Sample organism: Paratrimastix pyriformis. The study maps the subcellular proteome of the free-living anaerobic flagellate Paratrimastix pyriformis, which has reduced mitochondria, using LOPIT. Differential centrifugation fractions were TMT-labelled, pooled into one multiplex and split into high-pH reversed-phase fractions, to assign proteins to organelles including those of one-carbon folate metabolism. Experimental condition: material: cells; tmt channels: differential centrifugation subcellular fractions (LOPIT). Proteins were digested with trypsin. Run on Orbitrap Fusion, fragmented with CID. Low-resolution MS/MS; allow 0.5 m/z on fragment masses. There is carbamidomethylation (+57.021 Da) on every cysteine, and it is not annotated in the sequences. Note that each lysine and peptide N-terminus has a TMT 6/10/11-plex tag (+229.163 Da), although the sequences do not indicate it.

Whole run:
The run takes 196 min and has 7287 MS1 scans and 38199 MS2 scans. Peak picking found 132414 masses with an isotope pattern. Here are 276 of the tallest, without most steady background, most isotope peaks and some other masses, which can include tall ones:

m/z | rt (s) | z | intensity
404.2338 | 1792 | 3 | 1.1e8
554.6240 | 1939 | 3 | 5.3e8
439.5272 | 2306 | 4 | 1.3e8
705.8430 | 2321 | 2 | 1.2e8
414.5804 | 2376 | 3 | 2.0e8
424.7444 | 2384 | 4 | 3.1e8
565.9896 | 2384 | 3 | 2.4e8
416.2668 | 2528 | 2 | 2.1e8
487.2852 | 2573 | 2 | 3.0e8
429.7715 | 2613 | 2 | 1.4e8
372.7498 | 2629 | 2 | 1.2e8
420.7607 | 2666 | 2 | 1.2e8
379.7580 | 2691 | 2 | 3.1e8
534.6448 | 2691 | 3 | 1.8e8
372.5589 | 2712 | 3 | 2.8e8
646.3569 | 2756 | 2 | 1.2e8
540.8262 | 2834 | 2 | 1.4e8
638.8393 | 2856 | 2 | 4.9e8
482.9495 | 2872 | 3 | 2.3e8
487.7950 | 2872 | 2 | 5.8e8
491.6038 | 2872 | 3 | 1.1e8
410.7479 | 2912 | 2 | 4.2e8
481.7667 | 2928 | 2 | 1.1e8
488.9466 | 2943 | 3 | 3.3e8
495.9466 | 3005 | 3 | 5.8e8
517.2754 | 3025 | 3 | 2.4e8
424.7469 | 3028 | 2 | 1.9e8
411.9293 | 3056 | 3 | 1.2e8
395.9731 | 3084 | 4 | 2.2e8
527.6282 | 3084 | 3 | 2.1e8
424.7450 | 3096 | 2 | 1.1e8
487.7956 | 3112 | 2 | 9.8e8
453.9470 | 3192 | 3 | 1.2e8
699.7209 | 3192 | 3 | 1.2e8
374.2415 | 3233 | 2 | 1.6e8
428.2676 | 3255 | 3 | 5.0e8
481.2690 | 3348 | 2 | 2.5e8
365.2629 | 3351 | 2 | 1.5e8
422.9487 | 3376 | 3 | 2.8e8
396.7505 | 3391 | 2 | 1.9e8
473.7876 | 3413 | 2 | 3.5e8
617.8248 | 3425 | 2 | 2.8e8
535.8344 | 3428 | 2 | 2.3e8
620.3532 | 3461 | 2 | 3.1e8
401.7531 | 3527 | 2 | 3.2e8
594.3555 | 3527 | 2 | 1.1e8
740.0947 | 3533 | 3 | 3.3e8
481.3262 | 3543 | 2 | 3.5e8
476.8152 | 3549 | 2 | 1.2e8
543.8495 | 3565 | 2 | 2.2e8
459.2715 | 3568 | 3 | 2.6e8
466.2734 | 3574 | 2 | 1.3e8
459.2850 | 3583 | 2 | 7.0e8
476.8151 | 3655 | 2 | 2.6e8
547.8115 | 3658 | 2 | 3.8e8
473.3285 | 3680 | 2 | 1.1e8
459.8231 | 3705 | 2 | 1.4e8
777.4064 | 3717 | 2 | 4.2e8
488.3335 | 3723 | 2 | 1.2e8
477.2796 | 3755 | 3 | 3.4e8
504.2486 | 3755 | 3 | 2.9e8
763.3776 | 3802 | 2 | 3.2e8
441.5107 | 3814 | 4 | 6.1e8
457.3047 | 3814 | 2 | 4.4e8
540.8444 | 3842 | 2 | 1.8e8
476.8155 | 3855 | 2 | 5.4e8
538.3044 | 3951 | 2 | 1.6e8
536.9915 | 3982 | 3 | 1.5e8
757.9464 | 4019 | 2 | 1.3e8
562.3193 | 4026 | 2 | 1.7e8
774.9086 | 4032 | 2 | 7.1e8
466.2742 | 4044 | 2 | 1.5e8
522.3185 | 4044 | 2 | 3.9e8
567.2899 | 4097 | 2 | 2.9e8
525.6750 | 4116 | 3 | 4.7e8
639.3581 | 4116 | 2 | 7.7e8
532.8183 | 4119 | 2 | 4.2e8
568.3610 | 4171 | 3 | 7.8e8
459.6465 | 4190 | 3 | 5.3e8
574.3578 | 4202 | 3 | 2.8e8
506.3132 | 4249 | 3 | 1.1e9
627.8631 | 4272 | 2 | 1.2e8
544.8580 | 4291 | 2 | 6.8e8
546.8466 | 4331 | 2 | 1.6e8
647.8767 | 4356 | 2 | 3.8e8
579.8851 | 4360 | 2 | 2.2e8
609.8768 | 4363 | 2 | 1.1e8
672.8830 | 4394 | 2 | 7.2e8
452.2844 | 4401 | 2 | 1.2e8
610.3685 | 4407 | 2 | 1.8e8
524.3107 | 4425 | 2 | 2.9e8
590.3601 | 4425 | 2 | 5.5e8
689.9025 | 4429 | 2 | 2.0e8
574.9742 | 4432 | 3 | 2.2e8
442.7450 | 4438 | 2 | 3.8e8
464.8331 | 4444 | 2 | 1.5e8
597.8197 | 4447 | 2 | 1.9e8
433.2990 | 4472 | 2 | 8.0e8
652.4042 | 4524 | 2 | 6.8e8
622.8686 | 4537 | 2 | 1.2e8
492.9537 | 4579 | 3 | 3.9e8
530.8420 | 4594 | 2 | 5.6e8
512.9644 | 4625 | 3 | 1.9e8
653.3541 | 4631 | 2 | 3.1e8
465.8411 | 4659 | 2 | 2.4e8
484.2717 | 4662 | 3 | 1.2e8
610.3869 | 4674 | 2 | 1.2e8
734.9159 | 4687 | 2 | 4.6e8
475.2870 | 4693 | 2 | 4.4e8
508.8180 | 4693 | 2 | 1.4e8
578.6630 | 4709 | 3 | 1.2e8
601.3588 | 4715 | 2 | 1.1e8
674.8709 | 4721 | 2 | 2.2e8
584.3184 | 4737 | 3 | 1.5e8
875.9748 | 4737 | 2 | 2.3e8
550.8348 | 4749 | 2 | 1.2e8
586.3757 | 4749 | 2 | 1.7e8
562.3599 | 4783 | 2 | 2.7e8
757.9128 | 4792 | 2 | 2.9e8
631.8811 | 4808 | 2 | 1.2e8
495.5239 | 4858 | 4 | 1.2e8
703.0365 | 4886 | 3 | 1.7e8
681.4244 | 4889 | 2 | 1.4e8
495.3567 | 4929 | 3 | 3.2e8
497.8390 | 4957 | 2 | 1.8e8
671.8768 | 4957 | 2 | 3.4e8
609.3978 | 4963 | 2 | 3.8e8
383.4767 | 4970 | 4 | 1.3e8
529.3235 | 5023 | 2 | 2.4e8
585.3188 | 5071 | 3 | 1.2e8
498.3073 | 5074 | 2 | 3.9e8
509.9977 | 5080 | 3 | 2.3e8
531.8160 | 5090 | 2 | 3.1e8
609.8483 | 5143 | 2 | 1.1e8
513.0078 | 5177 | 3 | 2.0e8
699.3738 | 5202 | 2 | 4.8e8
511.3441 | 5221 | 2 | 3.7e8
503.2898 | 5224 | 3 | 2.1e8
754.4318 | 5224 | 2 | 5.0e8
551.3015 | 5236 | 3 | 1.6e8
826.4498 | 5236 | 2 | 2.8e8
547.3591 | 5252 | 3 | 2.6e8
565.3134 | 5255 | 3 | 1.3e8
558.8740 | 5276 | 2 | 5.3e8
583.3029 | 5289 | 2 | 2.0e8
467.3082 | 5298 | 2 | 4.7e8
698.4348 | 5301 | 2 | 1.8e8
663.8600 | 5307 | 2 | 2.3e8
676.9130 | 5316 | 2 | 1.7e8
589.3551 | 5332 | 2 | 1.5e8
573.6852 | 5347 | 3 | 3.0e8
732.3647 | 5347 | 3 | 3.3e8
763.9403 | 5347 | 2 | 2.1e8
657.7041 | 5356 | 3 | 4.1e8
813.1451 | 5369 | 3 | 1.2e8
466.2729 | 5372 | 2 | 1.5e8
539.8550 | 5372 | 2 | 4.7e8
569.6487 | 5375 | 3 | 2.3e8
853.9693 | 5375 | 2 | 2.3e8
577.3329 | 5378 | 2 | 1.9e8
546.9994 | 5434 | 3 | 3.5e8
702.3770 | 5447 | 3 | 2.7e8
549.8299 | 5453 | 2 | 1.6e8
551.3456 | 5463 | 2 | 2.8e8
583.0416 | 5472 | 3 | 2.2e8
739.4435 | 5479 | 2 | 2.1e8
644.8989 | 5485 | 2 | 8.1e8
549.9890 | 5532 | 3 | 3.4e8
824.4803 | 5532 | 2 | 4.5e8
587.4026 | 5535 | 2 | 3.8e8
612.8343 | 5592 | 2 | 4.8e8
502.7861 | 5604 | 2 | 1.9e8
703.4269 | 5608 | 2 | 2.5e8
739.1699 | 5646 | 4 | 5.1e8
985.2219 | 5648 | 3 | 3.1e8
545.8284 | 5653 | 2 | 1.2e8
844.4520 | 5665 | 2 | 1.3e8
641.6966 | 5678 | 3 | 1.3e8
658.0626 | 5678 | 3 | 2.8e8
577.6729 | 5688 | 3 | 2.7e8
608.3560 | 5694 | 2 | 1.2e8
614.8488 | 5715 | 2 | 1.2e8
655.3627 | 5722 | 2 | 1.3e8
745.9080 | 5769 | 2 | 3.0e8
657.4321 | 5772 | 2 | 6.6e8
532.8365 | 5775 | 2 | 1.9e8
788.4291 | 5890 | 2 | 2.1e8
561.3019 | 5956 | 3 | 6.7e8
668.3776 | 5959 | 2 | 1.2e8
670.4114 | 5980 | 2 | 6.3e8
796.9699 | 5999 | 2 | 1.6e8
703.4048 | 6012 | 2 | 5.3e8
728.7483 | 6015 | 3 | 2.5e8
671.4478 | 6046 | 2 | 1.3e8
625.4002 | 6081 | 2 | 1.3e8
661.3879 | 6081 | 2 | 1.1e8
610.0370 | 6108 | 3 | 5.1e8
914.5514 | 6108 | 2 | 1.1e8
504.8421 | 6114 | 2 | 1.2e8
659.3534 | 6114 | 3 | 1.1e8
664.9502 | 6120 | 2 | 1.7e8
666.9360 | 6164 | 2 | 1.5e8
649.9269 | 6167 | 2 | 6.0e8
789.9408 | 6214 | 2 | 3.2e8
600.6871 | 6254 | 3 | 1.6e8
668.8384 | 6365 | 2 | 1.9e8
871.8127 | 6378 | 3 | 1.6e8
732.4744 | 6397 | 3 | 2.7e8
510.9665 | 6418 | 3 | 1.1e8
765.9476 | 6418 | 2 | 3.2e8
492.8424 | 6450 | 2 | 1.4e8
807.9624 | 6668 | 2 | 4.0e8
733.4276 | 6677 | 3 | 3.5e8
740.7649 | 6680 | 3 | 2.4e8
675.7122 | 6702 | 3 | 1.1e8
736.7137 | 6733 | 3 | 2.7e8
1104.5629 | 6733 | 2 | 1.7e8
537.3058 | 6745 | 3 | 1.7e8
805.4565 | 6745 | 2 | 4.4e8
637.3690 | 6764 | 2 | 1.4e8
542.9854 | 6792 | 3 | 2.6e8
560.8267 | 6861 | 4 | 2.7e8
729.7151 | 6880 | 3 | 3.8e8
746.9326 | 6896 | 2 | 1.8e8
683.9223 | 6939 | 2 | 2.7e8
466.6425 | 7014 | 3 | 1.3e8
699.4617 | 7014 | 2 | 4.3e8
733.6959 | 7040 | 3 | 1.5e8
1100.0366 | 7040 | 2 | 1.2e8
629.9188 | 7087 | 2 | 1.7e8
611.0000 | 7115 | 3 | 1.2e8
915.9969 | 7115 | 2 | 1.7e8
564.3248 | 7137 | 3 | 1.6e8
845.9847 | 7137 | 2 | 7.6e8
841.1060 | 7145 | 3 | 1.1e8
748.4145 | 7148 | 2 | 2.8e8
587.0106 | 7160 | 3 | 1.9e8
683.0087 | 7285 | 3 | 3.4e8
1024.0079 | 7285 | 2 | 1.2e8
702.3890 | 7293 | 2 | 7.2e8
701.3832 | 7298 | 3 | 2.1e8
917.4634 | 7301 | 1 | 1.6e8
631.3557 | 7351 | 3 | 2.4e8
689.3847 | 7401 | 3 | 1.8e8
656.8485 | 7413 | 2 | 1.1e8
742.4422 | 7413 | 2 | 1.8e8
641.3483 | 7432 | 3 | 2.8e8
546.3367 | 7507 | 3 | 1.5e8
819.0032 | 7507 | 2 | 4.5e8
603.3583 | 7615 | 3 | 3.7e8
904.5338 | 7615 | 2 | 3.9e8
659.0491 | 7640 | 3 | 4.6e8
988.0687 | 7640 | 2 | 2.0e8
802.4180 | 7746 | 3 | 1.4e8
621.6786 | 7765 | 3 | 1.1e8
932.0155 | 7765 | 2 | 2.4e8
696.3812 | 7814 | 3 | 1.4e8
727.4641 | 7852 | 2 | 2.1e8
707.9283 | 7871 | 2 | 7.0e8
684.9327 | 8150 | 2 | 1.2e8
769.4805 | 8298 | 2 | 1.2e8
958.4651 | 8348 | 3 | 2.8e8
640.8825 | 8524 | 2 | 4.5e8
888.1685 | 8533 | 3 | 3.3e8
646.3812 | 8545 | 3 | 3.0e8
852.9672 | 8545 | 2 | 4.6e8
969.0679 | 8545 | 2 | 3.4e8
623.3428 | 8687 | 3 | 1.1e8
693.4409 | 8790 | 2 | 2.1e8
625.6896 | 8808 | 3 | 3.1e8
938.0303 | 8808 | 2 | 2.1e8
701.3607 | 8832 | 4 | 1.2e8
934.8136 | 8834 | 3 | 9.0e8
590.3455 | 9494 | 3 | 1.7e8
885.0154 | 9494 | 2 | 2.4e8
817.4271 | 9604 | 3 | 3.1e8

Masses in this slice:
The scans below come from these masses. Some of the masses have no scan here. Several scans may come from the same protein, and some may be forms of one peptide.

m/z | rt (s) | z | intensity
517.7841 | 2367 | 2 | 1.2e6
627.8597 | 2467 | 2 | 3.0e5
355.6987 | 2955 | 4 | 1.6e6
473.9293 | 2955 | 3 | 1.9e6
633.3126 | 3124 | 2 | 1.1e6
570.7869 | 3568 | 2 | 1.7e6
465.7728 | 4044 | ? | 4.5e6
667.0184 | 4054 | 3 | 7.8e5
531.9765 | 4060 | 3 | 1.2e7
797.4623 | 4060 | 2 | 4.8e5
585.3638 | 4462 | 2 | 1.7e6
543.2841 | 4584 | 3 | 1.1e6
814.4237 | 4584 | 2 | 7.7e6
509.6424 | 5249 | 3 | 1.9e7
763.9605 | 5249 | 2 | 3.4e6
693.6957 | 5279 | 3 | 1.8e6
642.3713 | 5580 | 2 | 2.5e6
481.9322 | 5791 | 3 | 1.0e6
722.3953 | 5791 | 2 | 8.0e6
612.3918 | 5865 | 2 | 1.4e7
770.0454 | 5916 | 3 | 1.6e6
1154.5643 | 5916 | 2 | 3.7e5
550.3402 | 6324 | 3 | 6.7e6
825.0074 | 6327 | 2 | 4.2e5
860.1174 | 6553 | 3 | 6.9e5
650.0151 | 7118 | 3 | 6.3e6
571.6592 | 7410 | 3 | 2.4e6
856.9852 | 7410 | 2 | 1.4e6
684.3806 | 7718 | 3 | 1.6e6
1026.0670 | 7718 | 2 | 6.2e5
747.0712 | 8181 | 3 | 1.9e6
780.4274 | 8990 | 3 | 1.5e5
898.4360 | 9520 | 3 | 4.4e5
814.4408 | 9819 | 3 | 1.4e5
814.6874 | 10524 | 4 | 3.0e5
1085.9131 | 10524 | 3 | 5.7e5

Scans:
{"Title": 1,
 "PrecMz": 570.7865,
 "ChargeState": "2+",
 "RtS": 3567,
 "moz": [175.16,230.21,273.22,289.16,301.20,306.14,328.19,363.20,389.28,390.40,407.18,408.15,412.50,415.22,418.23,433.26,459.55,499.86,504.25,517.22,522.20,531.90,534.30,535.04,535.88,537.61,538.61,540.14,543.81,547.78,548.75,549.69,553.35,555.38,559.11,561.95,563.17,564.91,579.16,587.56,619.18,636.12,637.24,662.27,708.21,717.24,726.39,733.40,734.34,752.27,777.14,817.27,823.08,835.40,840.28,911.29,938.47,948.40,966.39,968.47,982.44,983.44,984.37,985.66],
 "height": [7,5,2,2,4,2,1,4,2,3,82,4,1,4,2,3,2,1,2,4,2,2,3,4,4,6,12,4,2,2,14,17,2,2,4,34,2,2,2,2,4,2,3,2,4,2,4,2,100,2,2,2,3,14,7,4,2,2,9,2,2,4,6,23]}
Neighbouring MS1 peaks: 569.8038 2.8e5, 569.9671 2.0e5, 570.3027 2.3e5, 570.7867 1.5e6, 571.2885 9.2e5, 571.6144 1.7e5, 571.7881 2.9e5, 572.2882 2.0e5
Assignments: 175.16 = y1; 273.22 = a1; 289.16 = y2-NH3; 301.20 = b1; 306.14 = y2; 407.18 = y3; 408.15 = y3 iso1; 415.22 = b2; 534.30 = a3; 561.95 = precursor-H2O(2+); 619.18 = b4; 708.21 = y6-H2O; 726.39 = y6; 734.34 = b5; 835.40 = b6; 840.28 = y7; 938.47 = a7; 948.40 = b7-H2O; 966.39 = b7
Best candidate: ANFGDTMR, 99%

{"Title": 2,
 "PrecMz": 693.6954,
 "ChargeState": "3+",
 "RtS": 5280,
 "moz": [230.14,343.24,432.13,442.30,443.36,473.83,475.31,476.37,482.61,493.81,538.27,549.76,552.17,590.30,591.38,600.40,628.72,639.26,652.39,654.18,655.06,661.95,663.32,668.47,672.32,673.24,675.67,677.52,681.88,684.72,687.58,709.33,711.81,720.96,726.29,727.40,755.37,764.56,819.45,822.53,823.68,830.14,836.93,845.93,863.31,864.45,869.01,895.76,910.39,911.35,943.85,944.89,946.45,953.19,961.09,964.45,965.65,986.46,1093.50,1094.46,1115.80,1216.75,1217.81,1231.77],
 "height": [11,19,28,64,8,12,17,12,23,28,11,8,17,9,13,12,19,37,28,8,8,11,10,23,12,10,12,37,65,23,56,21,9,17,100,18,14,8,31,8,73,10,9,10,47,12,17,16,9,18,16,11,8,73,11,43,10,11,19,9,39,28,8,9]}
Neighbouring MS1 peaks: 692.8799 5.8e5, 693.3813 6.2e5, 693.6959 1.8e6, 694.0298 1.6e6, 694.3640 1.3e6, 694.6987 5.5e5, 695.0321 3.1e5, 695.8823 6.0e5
Assignments: 343.24 = b1; 442.30 = b2; 443.36 = b2 iso1; 473.83 = y8-H2O(2+); 482.61 = y8(2+); 538.27 = y9-H2O(2+); 552.17 = y4; 628.72 = y10(2+); 639.26 = y5; 652.39 = b4; 668.47 = b10-H2O(2+); 677.52 = b10(2+); 687.58 = precursor-H2O(3+); 709.33 = y6-NH3 or b5; 720.96 = b11(2+); 726.29 = y6; 727.40 = y6 iso1; 755.37 = b12-H2O(2+); 764.56 = b12(2+); 819.45 = y14(2+); 823.68 = b6; 836.93 = b13-H2O(2+); 845.93 = b13(2+); 863.31 = y7; 864.45 = y7 iso1; 869.01 = y15(2+); 895.76 = b14(2+); 946.45 = y8-H2O; 953.19 = b15(2+); 964.45 = y8; 986.46 = b7; 1093.50 = y9; 1094.46 = y9 iso1; 1216.75 = b9; 1217.81 = b9 iso1
Best candidate: LVPLGNYETHSSYVDR, 99%

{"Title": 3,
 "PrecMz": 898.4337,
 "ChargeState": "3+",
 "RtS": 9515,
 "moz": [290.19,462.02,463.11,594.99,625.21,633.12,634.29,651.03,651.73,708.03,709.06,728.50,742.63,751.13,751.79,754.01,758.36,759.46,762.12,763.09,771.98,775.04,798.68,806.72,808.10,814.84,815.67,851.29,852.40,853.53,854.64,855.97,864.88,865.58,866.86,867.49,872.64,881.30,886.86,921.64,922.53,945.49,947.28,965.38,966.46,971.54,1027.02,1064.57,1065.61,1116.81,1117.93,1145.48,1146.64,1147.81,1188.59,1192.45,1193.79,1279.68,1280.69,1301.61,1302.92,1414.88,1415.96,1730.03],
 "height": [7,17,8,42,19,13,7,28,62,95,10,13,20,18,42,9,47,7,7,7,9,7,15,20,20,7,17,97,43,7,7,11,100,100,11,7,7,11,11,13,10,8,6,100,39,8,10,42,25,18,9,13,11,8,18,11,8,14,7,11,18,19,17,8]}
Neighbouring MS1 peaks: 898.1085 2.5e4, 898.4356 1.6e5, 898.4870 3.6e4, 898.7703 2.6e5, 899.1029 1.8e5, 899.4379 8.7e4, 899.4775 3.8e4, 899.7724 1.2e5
Assignments: 290.19 = y2; 462.02 = y4; 594.99 = b9(2+); 625.21 = y5; 708.03 = b11(2+); 742.63 = b12-H2O(2+); 751.79 = b12(2+); 758.36 = b6; 759.46 = b6 iso1; 815.67 = b13(2+); 851.29 = y7; 852.40 = y7 iso1; 855.97 = b14-H2O(2+); 864.88 = b14(2+); 866.86 = y15-NH3(2+) or y15-H2O(2+); 947.28 = y8-H2O; 965.38 = y8; 966.46 = y8 iso1; 1064.57 = y9; 1065.61 = y9 iso1; 1116.81 = b18(2+); 1145.48 = b19(2+); 1188.59 = b9; 1192.45 = y10; 1193.79 = b20-H2O(2+); 1301.61 = b10
Best candidate: AEASAVWDELLSQVNPEYGDDR, 99%

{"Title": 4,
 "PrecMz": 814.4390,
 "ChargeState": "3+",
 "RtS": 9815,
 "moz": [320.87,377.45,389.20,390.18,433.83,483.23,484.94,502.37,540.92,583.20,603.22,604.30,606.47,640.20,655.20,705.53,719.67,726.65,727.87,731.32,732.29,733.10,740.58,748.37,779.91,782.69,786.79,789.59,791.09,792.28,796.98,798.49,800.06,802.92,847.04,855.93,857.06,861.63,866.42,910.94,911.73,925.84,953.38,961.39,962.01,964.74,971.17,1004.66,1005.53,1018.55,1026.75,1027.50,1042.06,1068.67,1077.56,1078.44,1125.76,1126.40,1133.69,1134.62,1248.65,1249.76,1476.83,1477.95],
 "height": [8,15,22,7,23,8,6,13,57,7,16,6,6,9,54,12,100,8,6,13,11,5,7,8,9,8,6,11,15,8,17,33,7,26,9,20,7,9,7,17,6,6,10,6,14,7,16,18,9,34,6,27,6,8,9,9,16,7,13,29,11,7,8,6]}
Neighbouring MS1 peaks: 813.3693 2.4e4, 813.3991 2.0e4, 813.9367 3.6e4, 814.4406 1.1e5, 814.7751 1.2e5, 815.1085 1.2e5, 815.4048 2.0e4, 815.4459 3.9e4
Assignments: 320.87 = b3(2+); 377.45 = b4(2+); 389.20 = y3; 390.18 = y3 iso1; 433.83 = b5(2+); 483.23 = b6(2+); 502.37 = y4; 540.92 = b7(2+); 603.22 = y5; 604.30 = y5 iso1; 640.20 = b3; 655.20 = b9(2+); 719.67 = b10(2+); 731.32 = y6; 847.04 = b12-H2O(2+); 855.93 = b12(2+); 866.42 = b5; 910.94 = b13-H2O(2+); 1004.66 = y8; 1005.53 = y8 iso1; 1027.50 = b15(2+); 1068.67 = b16-H2O(2+); 1077.56 = b16(2+); 1133.69 = y9; 1248.65 = y10; 1249.76 = y10 iso1; 1476.83 = y12; 1477.95 = y12 iso1
Best candidate: LCHLLVDLDEWSQTITLR, 99%

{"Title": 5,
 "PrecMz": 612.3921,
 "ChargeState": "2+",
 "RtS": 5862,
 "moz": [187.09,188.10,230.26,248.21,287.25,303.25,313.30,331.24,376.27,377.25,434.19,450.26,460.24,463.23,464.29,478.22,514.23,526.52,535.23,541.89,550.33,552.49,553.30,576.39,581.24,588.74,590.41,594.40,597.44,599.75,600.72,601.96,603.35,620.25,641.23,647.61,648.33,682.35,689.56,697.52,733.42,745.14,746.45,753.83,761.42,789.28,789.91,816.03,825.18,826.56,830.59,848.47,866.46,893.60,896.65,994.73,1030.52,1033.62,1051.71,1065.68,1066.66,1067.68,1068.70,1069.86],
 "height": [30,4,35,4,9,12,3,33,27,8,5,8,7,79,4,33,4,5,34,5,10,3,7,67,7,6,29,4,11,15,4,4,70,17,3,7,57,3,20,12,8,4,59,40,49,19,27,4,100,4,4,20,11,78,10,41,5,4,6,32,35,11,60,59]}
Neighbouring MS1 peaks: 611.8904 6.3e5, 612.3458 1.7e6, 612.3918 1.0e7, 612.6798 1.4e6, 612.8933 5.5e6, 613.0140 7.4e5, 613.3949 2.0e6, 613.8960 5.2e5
Assignments: 303.25 = a1; 331.24 = b1; 376.27 = y1; 377.25 = y1 iso1; 450.26 = a2; 460.24 = b2-H2O; 463.23 = y2; 464.29 = y2 iso1; 478.22 = b2; 535.23 = b3; 576.39 = y3; 603.35 = precursor-H2O(2+); 648.33 = b4; 689.56 = y4; 733.42 = a5; 746.45 = y5; 761.42 = b5; 830.59 = b6-H2O; 848.47 = b6; 893.60 = y6
Best candidate: TFGLISK, 99%

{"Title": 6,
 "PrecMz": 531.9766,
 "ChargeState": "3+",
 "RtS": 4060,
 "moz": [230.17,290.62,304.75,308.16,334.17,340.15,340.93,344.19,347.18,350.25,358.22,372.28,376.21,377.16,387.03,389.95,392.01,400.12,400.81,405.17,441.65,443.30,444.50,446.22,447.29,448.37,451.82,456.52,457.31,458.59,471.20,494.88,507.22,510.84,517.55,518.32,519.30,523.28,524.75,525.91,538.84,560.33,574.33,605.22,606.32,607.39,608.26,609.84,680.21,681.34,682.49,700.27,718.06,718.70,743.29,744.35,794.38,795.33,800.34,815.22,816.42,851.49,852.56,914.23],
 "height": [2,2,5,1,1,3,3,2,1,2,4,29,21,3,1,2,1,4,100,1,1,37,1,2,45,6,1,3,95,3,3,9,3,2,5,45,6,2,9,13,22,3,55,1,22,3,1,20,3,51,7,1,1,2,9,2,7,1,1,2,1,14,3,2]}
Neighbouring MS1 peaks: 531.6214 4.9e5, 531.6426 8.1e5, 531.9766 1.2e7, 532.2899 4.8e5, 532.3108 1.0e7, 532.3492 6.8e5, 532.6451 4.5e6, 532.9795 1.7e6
Assignments: 358.22 = y1-H2O; 372.28 = b4(2+); 376.21 = y1; 377.16 = y1 iso1; 400.81 = b5(2+); 447.29 = y2; 448.37 = y2 iso1; 457.31 = b6(2+); 494.88 = y7(2+); 507.22 = b2; 518.32 = y3; 519.30 = y3 iso1; 525.91 = precursor-H2O(3+); 538.84 = b7(2+); 574.33 = b8(2+); 606.32 = b3; 607.39 = b3 iso1; 609.84 = b9(2+); 681.34 = y4; 682.49 = y4 iso1; 743.29 = b4; 744.35 = b4 iso1; 794.38 = y5; 795.33 = y5 iso1; 851.49 = y6; 852.56 = y6 iso1
Best candidate: NYVHGLYAAK, 99%

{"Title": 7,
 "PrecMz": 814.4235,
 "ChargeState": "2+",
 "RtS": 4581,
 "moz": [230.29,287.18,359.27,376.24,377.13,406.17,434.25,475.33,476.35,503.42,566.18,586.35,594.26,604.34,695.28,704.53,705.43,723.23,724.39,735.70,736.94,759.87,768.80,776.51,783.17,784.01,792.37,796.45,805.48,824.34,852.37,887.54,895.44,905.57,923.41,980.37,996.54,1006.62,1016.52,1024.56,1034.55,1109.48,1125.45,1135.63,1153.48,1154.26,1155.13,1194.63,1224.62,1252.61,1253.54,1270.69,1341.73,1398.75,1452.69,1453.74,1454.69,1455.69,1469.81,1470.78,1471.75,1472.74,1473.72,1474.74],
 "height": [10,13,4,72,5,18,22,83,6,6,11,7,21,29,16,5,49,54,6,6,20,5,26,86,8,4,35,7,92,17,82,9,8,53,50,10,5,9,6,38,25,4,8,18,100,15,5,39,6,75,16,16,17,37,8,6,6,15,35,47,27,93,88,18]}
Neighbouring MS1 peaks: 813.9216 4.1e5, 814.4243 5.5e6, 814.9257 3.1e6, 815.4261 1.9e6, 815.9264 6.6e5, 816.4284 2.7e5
Assignments: 287.18 = b1; 359.27 = y1-NH3; 376.24 = y1; 377.13 = y1 iso1; 406.17 = a2; 434.25 = b2; 475.33 = y2; 476.35 = y2 iso1; 566.18 = a3; 586.35 = y3-H2O; 594.26 = b3; 604.34 = y3; 695.28 = a4; 705.43 = y4; 723.23 = b4; 724.39 = b4 iso1; 776.51 = y5; 805.48 = precursor-H2O(2+); 824.34 = a5; 852.37 = b5; 887.54 = y6-H2O; 895.44 = a6; 905.57 = y6; 923.41 = b6; 996.54 = a7; 1016.52 = y7-H2O; 1024.56 = b7; 1034.55 = y7; 1125.45 = a8; 1135.63 = b8-H2O; 1153.48 = b8; 1194.63 = y8; 1224.62 = a9; 1252.61 = b9; 1253.54 = b9 iso1; 1341.73 = y9
Best candidate: GFCEEATEVK, 99%

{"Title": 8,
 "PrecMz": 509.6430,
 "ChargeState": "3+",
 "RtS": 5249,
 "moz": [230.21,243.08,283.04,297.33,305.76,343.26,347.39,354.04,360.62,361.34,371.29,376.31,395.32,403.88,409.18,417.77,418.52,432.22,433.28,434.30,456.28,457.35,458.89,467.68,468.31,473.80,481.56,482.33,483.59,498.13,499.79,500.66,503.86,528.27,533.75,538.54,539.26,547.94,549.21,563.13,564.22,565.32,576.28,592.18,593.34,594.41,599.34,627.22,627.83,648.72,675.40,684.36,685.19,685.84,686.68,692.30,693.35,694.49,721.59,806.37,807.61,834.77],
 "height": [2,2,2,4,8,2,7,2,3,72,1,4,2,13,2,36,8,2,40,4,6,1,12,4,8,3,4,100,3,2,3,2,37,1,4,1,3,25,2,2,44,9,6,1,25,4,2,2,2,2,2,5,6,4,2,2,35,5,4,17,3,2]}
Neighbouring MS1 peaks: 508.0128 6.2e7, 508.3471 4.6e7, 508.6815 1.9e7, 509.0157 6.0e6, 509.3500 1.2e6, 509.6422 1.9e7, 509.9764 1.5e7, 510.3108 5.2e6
Assignments: 361.34 = b4(2+); 376.31 = y1; 403.88 = y5(2+); 417.77 = b5(2+); 433.28 = y2; 434.30 = y2 iso1; 456.28 = b2; 457.35 = b2 iso1; 458.89 = y6-H2O(2+); 467.68 = y6(2+); 482.33 = b6(2+); 503.86 = precursor-H2O(3+); 547.94 = b7(2+); 564.22 = y3; 593.34 = b3; 594.41 = b3 iso1; 693.35 = y4; 694.49 = y4 iso1; 806.37 = y5
Best candidate: LLHQLEMGK, 99%

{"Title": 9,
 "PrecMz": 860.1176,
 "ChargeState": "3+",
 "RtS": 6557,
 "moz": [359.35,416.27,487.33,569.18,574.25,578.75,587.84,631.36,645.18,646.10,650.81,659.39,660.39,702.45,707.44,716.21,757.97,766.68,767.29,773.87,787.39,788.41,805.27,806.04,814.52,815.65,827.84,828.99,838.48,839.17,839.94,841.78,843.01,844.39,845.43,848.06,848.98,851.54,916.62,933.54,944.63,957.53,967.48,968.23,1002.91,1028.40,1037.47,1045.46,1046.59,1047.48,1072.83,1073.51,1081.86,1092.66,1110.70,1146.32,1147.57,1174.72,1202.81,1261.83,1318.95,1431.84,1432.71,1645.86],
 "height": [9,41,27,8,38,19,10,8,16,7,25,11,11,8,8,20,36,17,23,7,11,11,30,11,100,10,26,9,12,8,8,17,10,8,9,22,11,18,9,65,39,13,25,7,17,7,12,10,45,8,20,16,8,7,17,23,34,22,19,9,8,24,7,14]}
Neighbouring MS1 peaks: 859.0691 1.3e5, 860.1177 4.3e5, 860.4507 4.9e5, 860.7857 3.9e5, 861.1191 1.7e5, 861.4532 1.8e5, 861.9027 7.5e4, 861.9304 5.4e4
Assignments: 359.35 = y3; 416.27 = y4; 487.33 = y5; 574.25 = y6 or y11(2+); 645.18 = y7; 646.10 = y7 iso1; 659.39 = b4 or y13(2+); 707.44 = b12-H2O(2+); 757.97 = b13-H2O(2+); 767.29 = b13(2+) or y15(2+); 787.39 = y8-H2O; 788.41 = b5 or y8-NH3; 805.27 = y8; 814.52 = b14-H2O(2+); 845.43 = b6; 916.62 = a7 or y9-NH3; 933.54 = y9; 944.63 = b7; 967.48 = b16(2+); 1045.46 = b8; 1046.59 = y10; 1047.48 = y10 iso1; 1110.70 = b20(2+); 1146.32 = b21(2+); 1147.57 = y11; 1174.72 = b9; 1202.81 = b22(2+); 1261.83 = b10; 1318.95 = b11; 1431.84 = b12; 1432.71 = b12 iso1; 1645.86 = b14
Best candidate: NLTTEGVTESGITIQCASAGALR, 99%

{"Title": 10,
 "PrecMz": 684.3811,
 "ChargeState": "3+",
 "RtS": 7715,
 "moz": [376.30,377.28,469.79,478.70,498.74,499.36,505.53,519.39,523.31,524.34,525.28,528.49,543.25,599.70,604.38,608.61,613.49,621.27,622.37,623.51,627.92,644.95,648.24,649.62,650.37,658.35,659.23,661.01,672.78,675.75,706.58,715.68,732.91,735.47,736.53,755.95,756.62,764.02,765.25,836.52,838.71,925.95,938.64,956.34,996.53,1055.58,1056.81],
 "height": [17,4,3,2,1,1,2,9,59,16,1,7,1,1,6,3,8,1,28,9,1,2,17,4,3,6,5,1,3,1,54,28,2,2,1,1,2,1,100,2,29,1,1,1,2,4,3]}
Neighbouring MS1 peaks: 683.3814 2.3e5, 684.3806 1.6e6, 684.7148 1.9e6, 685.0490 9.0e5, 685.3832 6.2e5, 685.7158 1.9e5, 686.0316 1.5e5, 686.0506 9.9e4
Assignments: 376.30 = y1; 377.28 = y1 iso1; 469.79 = b7-H2O(2+); 519.39 = b8-H2O(2+); 523.31 = y2; 524.34 = y2 iso1; 528.49 = b8(2+); 604.38 = y3-H2O; 622.37 = y3; 623.51 = y3 iso1; 658.35 = b4; 706.58 = b11-H2O(2+); 715.68 = b11(2+); 735.47 = y4; 765.25 = b12(2+); 836.52 = y5; 838.71 = b13(2+); 1055.58 = b8
Best candidate: LEADPNSVCTLVFK, 99%

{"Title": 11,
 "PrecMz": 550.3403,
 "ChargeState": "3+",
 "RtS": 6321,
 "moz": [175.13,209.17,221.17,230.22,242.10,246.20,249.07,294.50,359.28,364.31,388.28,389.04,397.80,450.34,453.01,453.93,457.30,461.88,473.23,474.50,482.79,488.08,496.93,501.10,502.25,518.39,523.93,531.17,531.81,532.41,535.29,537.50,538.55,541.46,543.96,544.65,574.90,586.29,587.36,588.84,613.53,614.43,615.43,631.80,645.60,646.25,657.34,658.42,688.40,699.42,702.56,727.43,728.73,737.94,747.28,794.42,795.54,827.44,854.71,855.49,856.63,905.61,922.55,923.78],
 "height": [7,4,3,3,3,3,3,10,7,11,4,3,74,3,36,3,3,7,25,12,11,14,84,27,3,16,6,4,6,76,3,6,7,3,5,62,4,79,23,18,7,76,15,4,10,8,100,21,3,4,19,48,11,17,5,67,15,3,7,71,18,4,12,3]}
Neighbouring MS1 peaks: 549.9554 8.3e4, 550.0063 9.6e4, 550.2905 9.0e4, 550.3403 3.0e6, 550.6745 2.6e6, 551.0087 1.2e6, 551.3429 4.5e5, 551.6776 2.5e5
Assignments: 175.13 = y1; 246.20 = y2; 359.28 = y3; 364.31 = b5(2+); 388.28 = b2; 397.80 = y7(2+); 461.88 = y8(2+); 473.23 = y4; 496.93 = b7(2+); 518.39 = y9(2+); 532.41 = b8(2+); 544.65 = precursor-H2O(3+); 574.90 = y10(2+); 586.29 = y5; 587.36 = y5 iso1; 588.84 = b9(2+); 614.43 = b4; 615.43 = b4 iso1; 657.34 = y6; 658.42 = y6 iso1; 699.42 = a5; 702.56 = b11(2+); 727.43 = b5; 737.94 = b12(2+); 794.42 = y7; 795.54 = y7 iso1; 855.49 = b6; 856.63 = b6 iso1; 922.55 = y8
Best candidate: TGLLLQHALNLAR, 99%

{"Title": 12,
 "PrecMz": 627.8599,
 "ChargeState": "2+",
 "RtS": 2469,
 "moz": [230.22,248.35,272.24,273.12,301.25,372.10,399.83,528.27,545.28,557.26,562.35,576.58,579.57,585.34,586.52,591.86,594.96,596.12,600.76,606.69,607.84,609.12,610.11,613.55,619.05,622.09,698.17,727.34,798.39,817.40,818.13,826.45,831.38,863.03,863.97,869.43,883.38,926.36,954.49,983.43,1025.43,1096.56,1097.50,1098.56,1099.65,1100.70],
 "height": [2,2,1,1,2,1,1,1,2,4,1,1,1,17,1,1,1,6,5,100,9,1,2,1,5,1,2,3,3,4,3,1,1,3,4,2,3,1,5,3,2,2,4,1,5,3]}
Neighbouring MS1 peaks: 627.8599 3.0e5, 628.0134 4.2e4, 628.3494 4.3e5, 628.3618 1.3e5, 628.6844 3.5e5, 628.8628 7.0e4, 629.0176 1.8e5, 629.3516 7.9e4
Assignments: 557.26 = b4; 727.34 = b6; 798.39 = b7; 869.43 = b8; 883.38 = y10; 954.49 = y11; 983.43 = b10
Best candidate: AAGQAVAAGGPR, 90%

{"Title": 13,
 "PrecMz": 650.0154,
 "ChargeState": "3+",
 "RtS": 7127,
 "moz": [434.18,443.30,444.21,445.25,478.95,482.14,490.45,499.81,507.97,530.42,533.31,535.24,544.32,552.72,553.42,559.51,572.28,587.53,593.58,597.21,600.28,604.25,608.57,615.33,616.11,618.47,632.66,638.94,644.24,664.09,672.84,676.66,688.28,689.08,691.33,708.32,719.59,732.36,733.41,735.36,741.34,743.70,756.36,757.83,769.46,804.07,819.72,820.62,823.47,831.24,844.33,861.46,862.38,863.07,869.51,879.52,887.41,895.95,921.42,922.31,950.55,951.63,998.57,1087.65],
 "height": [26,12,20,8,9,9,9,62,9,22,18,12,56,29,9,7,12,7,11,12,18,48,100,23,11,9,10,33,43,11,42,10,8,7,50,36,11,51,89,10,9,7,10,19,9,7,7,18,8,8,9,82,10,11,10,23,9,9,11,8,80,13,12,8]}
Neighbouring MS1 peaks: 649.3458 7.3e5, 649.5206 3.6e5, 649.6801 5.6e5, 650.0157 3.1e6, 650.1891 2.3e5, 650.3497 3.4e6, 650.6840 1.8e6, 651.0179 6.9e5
Assignments: 434.18 = y4; 499.81 = y9(2+); 533.31 = y5; 544.32 = b7(2+); 604.25 = y6; 608.57 = b8(2+); 644.24 = precursor-H2O(3+); 672.84 = b9(2+); 708.32 = b10(2+); 732.36 = b4; 733.41 = y7; 757.83 = b11(2+); 823.47 = b12(2+); 861.46 = y8; 862.38 = y8 iso1; 879.52 = b5; 887.41 = b14(2+); 950.55 = b6; 951.63 = b6 iso1; 998.57 = y9; 1087.65 = b7
Best candidate: IFLEFAHQEAVMAGR, 99%

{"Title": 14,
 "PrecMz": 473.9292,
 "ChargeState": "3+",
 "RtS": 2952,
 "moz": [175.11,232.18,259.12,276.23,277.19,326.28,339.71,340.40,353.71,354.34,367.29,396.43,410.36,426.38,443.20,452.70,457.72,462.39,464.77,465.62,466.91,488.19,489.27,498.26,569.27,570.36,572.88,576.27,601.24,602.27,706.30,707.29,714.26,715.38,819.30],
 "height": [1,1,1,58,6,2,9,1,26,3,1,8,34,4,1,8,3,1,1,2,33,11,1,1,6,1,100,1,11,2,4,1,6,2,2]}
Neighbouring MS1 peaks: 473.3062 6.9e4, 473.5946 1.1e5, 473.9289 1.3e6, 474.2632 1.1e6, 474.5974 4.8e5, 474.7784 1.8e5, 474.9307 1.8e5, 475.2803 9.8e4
Assignments: 276.23 = y2; 353.71 = b4(2+); 410.36 = b5(2+); 426.38 = y7(2+); 452.70 = y8-H2O(2+); 457.72 = b6-H2O(2+); 466.91 = b6(2+); 488.19 = y4; 489.27 = y4 iso1; 569.27 = b3; 570.36 = b3 iso1; 572.88 = b8(2+); 601.24 = y5; 602.27 = y5 iso1; 706.30 = b4; 707.29 = b4 iso1; 714.26 = y6; 715.38 = y6 iso1
Best candidate: HMAHILPDTR, 99%

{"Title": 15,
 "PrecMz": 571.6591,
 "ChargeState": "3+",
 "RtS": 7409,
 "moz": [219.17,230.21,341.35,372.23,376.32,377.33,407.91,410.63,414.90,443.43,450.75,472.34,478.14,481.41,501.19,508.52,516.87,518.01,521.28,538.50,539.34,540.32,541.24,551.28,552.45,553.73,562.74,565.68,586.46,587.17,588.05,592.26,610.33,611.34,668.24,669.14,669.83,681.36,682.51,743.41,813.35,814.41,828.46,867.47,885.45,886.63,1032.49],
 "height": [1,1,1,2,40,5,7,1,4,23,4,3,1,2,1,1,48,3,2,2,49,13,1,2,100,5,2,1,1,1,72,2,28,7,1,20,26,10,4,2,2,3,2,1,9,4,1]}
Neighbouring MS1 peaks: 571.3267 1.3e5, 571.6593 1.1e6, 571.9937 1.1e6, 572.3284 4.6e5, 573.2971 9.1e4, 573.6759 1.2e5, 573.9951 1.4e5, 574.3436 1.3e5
Assignments: 372.23 = b2; 376.32 = y1; 377.33 = y1 iso1; 407.91 = b6(2+); 414.90 = y5(2+); 443.43 = b7(2+); 450.75 = y6(2+); 516.87 = b8(2+); 521.28 = y2-H2O; 539.34 = y2; 540.32 = y2 iso1; 552.45 = b9(2+); 588.05 = b10(2+); 610.33 = y3; 611.34 = y3 iso1; 669.83 = b11(2+); 681.36 = y4; 682.51 = y4 iso1; 743.41 = b5; 814.41 = b6; 885.45 = b7; 886.63 = b7 iso1; 1032.49 = b8
Best candidate: AAEIEAAFAAYK, 99%

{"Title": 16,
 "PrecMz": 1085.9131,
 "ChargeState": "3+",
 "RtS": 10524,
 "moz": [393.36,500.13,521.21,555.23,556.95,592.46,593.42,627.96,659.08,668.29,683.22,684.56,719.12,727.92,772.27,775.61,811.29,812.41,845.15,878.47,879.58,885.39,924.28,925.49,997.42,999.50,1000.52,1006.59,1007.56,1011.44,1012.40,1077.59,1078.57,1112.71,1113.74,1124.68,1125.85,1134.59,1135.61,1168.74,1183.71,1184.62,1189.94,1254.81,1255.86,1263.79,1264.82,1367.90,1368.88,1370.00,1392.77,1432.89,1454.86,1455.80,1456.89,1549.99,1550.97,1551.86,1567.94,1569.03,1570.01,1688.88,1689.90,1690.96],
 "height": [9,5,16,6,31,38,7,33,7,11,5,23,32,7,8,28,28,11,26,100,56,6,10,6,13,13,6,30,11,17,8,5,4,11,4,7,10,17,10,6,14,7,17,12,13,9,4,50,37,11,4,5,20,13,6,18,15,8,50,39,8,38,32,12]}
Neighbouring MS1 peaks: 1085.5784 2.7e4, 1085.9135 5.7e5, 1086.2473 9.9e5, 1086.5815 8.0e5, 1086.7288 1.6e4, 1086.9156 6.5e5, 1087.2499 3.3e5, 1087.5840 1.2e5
Assignments: 393.36 = y3; 521.21 = y5; 556.95 = b9(2+); 592.46 = b10(2+); 627.96 = b11(2+); 668.29 = y6; 684.56 = b12(2+); 727.92 = b13(2+); 845.15 = y16(2+); 878.47 = y8; 879.58 = y8 iso1; 885.39 = b7; 997.42 = b18(2+); 999.50 = b8; 1000.52 = b8 iso1; 1006.59 = y9; 1007.56 = y9 iso1; 1077.59 = y10; 1112.71 = b9; 1113.74 = b9 iso1; 1125.85 = b21(2+); 1134.59 = y11; 1135.61 = y11 iso1; 1183.71 = b10; 1184.62 = b10 iso1; 1189.94 = b22(2+); 1254.81 = b11; 1263.79 = y12; 1264.82 = y12 iso1; 1367.90 = b12; 1368.88 = b12 iso1; 1392.77 = y13; 1454.86 = b13; 1455.80 = b13 iso1; 1549.99 = b14-H2O; 1550.97 = b14-H2O iso1; 1567.94 = b14; 1569.03 = b14 iso1; 1688.88 = y16; 1689.90 = y16 iso1
Best candidate: GAEGDLLNLAALSLPAQEEGAQPLFGAAFR, 99%

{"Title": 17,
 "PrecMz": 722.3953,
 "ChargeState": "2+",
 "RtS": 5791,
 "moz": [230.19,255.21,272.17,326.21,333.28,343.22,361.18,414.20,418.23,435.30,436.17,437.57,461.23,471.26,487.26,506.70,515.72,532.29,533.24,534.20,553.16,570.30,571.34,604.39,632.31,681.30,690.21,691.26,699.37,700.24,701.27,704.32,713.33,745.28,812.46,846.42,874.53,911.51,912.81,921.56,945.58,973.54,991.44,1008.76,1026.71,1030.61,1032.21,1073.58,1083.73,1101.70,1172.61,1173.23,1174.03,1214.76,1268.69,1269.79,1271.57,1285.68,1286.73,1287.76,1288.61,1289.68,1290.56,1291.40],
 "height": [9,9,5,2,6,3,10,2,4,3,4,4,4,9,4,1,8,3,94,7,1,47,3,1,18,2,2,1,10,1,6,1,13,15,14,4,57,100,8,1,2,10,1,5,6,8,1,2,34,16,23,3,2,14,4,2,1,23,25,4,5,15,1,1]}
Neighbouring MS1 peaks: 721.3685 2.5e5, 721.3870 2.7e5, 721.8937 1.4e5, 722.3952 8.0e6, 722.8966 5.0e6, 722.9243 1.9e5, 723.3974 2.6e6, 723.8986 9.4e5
Assignments: 255.21 = y2-NH3; 272.17 = y2; 326.21 = y3-NH3; 333.28 = a1; 343.22 = y3; 361.18 = b1; 414.20 = y4; 418.23 = b2; 471.26 = y5; 533.24 = b3; 534.20 = b3 iso1; 570.30 = y6; 571.34 = y6 iso1; 632.31 = b4; 699.37 = y7; 700.24 = y7 iso1; 713.33 = precursor-H2O(2+); 745.28 = b5; 812.46 = y8; 846.42 = a6; 874.53 = b6; 911.51 = y9; 945.58 = a7; 973.54 = b7; 1030.61 = b8; 1073.58 = a9; 1083.73 = y11; 1101.70 = b9; 1172.61 = b10
Best candidate: MGDVLEVGAAPR, 99%

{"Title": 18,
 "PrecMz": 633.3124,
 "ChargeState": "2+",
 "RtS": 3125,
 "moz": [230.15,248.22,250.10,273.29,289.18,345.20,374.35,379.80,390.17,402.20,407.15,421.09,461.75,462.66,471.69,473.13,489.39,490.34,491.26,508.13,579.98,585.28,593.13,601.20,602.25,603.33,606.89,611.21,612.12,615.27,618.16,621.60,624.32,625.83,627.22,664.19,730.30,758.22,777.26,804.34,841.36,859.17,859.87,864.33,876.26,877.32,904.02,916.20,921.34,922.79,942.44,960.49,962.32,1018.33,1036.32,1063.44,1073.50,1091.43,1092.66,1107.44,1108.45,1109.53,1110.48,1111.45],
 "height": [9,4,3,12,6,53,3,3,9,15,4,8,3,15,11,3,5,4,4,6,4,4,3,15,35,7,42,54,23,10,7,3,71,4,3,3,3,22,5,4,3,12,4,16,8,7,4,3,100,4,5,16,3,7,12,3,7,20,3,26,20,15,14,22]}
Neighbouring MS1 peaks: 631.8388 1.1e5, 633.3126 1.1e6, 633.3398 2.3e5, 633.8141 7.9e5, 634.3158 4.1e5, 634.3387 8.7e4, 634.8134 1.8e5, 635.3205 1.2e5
Assignments: 289.18 = y2-NH3; 345.20 = b1; 390.17 = y3-NH3; 402.20 = b2; 407.15 = y3; 491.26 = y4-NH3; 508.13 = y4; 618.16 = y5-H2O; 624.32 = precursor-H2O(2+); 730.30 = a5; 758.22 = b5; 841.36 = b6-H2O; 859.17 = b6; 864.33 = y7; 921.34 = y8; 942.44 = b7-H2O; 960.49 = b7; 1063.44 = a8; 1073.50 = b8-H2O; 1091.43 = b8
Best candidate: DGPMQTTMR, 99%

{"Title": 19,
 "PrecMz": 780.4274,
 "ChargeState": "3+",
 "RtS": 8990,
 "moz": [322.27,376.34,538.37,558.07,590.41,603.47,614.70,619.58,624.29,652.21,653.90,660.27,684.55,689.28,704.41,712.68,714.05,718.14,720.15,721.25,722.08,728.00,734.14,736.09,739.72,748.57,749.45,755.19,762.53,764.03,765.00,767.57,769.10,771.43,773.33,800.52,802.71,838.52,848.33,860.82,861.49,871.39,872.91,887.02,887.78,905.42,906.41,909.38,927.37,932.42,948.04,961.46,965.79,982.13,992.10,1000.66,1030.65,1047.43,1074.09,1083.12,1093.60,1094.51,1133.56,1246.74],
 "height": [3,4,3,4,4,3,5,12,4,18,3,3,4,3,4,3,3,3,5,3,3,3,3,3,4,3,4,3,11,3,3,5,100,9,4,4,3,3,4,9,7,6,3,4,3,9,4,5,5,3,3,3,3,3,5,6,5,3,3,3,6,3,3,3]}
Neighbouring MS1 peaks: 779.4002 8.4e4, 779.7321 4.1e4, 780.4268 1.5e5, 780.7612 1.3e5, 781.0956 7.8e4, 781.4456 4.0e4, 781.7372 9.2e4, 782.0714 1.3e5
Assignments: 603.47 = b3; 619.58 = y5; 652.21 = b11(2+); 660.27 = b4; 773.33 = b5; 848.33 = y7; 860.82 = b15(2+); 905.42 = y8; 906.41 = y8 iso1; 1093.60 = y10; 1094.51 = y10 iso1; 1133.56 = b9; 1246.74 = b10
Best candidate: LLFGIGSESIGMGQTPYLAR, 90%

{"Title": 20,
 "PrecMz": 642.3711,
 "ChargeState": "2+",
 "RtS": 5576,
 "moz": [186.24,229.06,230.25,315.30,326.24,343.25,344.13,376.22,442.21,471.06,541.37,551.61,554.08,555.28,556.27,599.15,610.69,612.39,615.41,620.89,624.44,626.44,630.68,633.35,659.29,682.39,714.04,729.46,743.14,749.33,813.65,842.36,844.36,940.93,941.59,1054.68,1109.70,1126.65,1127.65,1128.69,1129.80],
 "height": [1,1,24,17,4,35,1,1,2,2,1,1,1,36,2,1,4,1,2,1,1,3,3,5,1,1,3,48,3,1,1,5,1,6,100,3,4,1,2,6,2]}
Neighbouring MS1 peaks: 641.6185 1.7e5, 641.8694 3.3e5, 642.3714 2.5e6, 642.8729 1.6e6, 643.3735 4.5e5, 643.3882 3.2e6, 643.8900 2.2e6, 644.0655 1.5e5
Assignments: 315.30 = a1; 326.24 = y3-NH3; 343.25 = y3 or b1; 555.28 = b3; 556.27 = b3 iso1; 633.35 = precursor-H2O(2+); 729.46 = y7; 842.36 = b6; 941.59 = y9 or b7; 1109.70 = b9
Best candidate: IPDGMVVPAR, 99%

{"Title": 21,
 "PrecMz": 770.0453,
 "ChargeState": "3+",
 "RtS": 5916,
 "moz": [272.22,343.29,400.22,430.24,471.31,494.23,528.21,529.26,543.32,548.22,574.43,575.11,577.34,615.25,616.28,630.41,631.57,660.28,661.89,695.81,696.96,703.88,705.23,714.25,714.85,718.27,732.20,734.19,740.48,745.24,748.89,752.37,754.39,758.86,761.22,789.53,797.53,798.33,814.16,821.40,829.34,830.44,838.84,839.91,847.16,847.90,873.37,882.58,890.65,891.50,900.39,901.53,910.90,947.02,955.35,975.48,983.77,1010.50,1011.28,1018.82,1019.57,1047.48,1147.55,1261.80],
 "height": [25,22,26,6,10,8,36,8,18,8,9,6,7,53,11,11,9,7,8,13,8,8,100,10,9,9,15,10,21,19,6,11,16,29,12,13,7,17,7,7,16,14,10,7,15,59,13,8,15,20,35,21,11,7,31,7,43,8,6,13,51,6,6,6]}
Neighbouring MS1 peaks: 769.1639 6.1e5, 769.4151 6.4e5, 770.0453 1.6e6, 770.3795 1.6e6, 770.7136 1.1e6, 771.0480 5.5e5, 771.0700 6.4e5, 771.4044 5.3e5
Assignments: 272.22 = y2; 343.29 = b1 or y3; 400.22 = y4; 430.24 = b2; 471.31 = y5; 494.23 = b7(2+); 528.21 = y6; 529.26 = y6 iso1; 543.32 = b3; 574.43 = b8(2+); 615.25 = y7; 616.28 = y7 iso1; 630.41 = b4; 695.81 = b10-H2O(2+); 705.23 = b10(2+); 714.25 = y8; 718.27 = y14(2+); 740.48 = b11(2+); 798.33 = b12(2+); 829.34 = y9; 847.90 = b13(2+); 873.37 = b6; 900.39 = y10; 901.53 = y10 iso1; 955.35 = b16(2+); 983.77 = y19(2+) or b17(2+); 1018.82 = b18(2+); 1047.48 = y11; 1147.55 = b8
Best candidate: ISISENNCNFADVSGAGAPR, 99%

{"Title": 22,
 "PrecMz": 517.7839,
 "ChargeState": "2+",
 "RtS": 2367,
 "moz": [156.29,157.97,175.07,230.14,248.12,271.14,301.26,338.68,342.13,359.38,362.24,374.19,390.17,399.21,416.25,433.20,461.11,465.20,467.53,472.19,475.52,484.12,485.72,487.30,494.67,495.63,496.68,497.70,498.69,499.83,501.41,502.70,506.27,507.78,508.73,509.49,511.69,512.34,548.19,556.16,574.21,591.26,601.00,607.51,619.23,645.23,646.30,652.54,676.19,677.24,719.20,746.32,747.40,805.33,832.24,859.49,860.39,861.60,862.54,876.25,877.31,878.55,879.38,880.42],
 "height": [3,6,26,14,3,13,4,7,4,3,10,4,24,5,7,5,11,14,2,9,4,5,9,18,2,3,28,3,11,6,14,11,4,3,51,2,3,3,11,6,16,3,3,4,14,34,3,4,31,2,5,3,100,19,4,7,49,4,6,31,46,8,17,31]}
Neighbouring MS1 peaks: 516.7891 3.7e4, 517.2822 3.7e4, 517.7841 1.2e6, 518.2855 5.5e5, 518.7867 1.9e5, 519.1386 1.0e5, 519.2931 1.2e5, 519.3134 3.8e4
Relative to scan 9, this peptide measures about 1543.78 Da lighter. The peaks in common include scan 9's y4, y5 and y7.
Assignments: 157.97 = y1-NH3; 175.07 = y1; 271.14 = y2-NH3; 342.13 = y3-NH3; 362.24 = a1; 390.17 = b1; 399.21 = y4-NH3; 416.25 = y4; 433.20 = a2; 461.11 = b2; 487.30 = y5; 508.73 = precursor-H2O(2+); 548.19 = b3; 556.16 = y6-H2O; 574.21 = y6; 591.26 = a4; 619.23 = b4; 645.23 = y7; 646.30 = y7 iso1; 676.19 = b5; 677.24 = b5 iso1; 747.40 = b6; 860.39 = b7
Best candidate: CASAGALR, 99%

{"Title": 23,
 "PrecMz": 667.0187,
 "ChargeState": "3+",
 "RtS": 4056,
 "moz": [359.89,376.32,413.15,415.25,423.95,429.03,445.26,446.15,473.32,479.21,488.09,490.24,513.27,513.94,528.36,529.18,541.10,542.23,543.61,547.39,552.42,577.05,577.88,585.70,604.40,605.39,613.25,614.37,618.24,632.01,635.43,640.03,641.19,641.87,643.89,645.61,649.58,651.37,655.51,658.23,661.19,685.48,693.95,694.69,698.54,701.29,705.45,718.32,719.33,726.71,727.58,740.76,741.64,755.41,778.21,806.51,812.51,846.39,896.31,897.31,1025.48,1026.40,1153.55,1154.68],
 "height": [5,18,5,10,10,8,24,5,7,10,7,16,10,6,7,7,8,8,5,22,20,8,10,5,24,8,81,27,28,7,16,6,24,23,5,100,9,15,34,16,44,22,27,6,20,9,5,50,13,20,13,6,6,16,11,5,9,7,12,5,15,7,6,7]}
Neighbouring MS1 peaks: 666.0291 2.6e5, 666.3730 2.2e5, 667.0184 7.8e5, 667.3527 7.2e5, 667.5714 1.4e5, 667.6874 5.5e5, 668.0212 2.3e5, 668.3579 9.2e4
Assignments: 359.89 = y6(2+); 376.32 = y1; 423.95 = y7(2+); 445.26 = b2; 446.15 = b2 iso1; 473.32 = y2-NH3; 490.24 = y2; 513.27 = b7(2+); 547.39 = y3; 552.42 = y9(2+); 604.40 = y4; 605.39 = y4 iso1; 613.25 = b4; 614.37 = b4 iso1; 641.19 = b9(2+); 645.61 = y10(2+); 693.95 = y11(2+); 698.54 = b11(2+); 701.29 = y6-NH3; 718.32 = y6; 719.33 = y6 iso1; 726.71 = b12(2+); 755.41 = b13(2+); 778.21 = y13(2+); 812.51 = b14(2+); 846.39 = y7; 896.31 = b6; 897.31 = b6 iso1; 1025.48 = b7; 1026.40 = b7 iso1; 1153.55 = b8
Best candidate: SQPAPWEQQGGGGNK, 99%

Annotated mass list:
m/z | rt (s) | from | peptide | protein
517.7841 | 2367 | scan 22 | CASAGALR | Plant auxin-responsive GH3 (A0ABQ8UTE5)
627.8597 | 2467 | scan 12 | AAGQAVAAGGPR | AP-3 complex subunit beta (A0ABQ8URH9)
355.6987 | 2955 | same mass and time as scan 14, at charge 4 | HMAHILPDTR | AP-3 complex subunit beta (A0ABQ8URH9)
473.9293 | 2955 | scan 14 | HMAHILPDTR | AP-3 complex subunit beta (A0ABQ8URH9)
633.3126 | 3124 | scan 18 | DGPMQTTMR | Thiol protease aleurain (A0ABQ8UUF0)
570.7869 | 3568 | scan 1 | ANFGDTMR | Translation initiation factor eIF2B subunit epsilon (A0ABQ8UH58)
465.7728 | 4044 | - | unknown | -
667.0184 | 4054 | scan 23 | SQPAPWEQQGGGGNK | AP-3 complex subunit beta (A0ABQ8URH9)
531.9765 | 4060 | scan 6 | NYVHGLYAAK | Plant auxin-responsive GH3 (A0ABQ8UTE5)
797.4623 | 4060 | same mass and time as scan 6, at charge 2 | NYVHGLYAAK | Plant auxin-responsive GH3 (A0ABQ8UTE5)
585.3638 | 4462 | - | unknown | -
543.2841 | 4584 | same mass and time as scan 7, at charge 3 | GFCEEATEVK | AP-3 complex subunit beta (A0ABQ8URH9)
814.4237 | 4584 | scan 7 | GFCEEATEVK | AP-3 complex subunit beta (A0ABQ8URH9)
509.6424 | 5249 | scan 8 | LLHQLEMGK | Plant auxin-responsive GH3 (A0ABQ8UTE5)
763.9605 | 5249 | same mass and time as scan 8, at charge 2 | LLHQLEMGK | Plant auxin-responsive GH3 (A0ABQ8UTE5)
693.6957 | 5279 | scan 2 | LVPLGNYETHSSYVDR | Plant auxin-responsive GH3 (A0ABQ8UTE5)
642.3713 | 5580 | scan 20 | IPDGMVVPAR | Translation initiation factor eIF2B subunit epsilon (A0ABQ8UH58)
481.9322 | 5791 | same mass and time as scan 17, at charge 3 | MGDVLEVGAAPR | Plant auxin-responsive GH3 (A0ABQ8UTE5)
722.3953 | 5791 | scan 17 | MGDVLEVGAAPR | Plant auxin-responsive GH3 (A0ABQ8UTE5)
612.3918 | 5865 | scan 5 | TFGLISK | AP-3 complex subunit beta (A0ABQ8URH9)
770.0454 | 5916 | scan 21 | ISISENNCNFADVSGAGAPR | Thiol protease aleurain (A0ABQ8UUF0)
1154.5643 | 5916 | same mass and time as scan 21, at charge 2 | ISISENNCNFADVSGAGAPR | Thiol protease aleurain (A0ABQ8UUF0)
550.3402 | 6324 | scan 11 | TGLLLQHALNLAR | AP-3 complex subunit beta (A0ABQ8URH9)
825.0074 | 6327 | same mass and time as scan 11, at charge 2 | TGLLLQHALNLAR | AP-3 complex subunit beta (A0ABQ8URH9)
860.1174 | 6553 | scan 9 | NLTTEGVTESGITIQCASAGALR | Plant auxin-responsive GH3 (A0ABQ8UTE5)
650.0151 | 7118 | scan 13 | IFLEFAHQEAVMAGR | Plant auxin-responsive GH3 (A0ABQ8UTE5)
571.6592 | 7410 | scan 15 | AAEIEAAFAAYK | Plant auxin-responsive GH3 (A0ABQ8UTE5)
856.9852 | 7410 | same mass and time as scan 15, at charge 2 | AAEIEAAFAAYK | Plant auxin-responsive GH3 (A0ABQ8UTE5)
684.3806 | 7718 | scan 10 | LEADPNSVCTLVFK | Translation initiation factor eIF2B subunit epsilon (A0ABQ8UH58)
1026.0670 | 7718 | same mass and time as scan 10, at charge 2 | LEADPNSVCTLVFK | Translation initiation factor eIF2B subunit epsilon (A0ABQ8UH58)
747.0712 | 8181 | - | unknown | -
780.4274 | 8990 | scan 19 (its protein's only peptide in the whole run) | LLFGIGSESIGMGQTPYLAR | Lysosomal dipeptide transporter MFSD1 (A0ABQ8UUQ5) (rests on one peptide)
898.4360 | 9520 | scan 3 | AEASAVWDELLSQVNPEYGDDR | Plant auxin-responsive GH3 (A0ABQ8UTE5)
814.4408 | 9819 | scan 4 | LCHLLVDLDEWSQTITLR | AP-3 complex subunit beta (A0ABQ8URH9)
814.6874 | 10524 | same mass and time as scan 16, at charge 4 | GAEGDLLNLAALSLPAQEEGAQPLFGAAFR | AP-3 complex subunit beta (A0ABQ8URH9)
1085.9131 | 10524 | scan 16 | GAEGDLLNLAALSLPAQEEGAQPLFGAAFR | AP-3 complex subunit beta (A0ABQ8URH9)

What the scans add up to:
- Scans 1, 10 and 20: 3 peptides of Translation initiation factor eIF2B subunit epsilon (PAPYR_7385, A0ABQ8UH58). These scans cover residues 145-152, 188-201 and 474-483 of its 778 residues.
- Scans 2, 3, 6, 8, 9, 13, 15, 17 and 22: 9 peptides of Plant auxin-responsive GH3 (PAPYR_1799, A0ABQ8UTE5). These scans cover residues 82-97, 170-192, 218-227, 294-305, 398-406, 423-434, 500-514 and 521-542 of its 628 residues.
- Scans 4, 5, 7, 11, 12, 14, 16 and 23: 8 peptides of AP-3 complex subunit beta (PAPYR_3863, A0ABQ8URH9). These scans cover residues 39-45, 203-220, 527-536, 569-578, 596-608, 691-705, 776-805 and 820-831 of its 1070 residues.
- Scans 18 and 21: 2 peptides of Thiol protease aleurain (PAPYR_1118, A0ABQ8UUF0). These scans cover residues 231-239 and 297-316 of its 552 residues.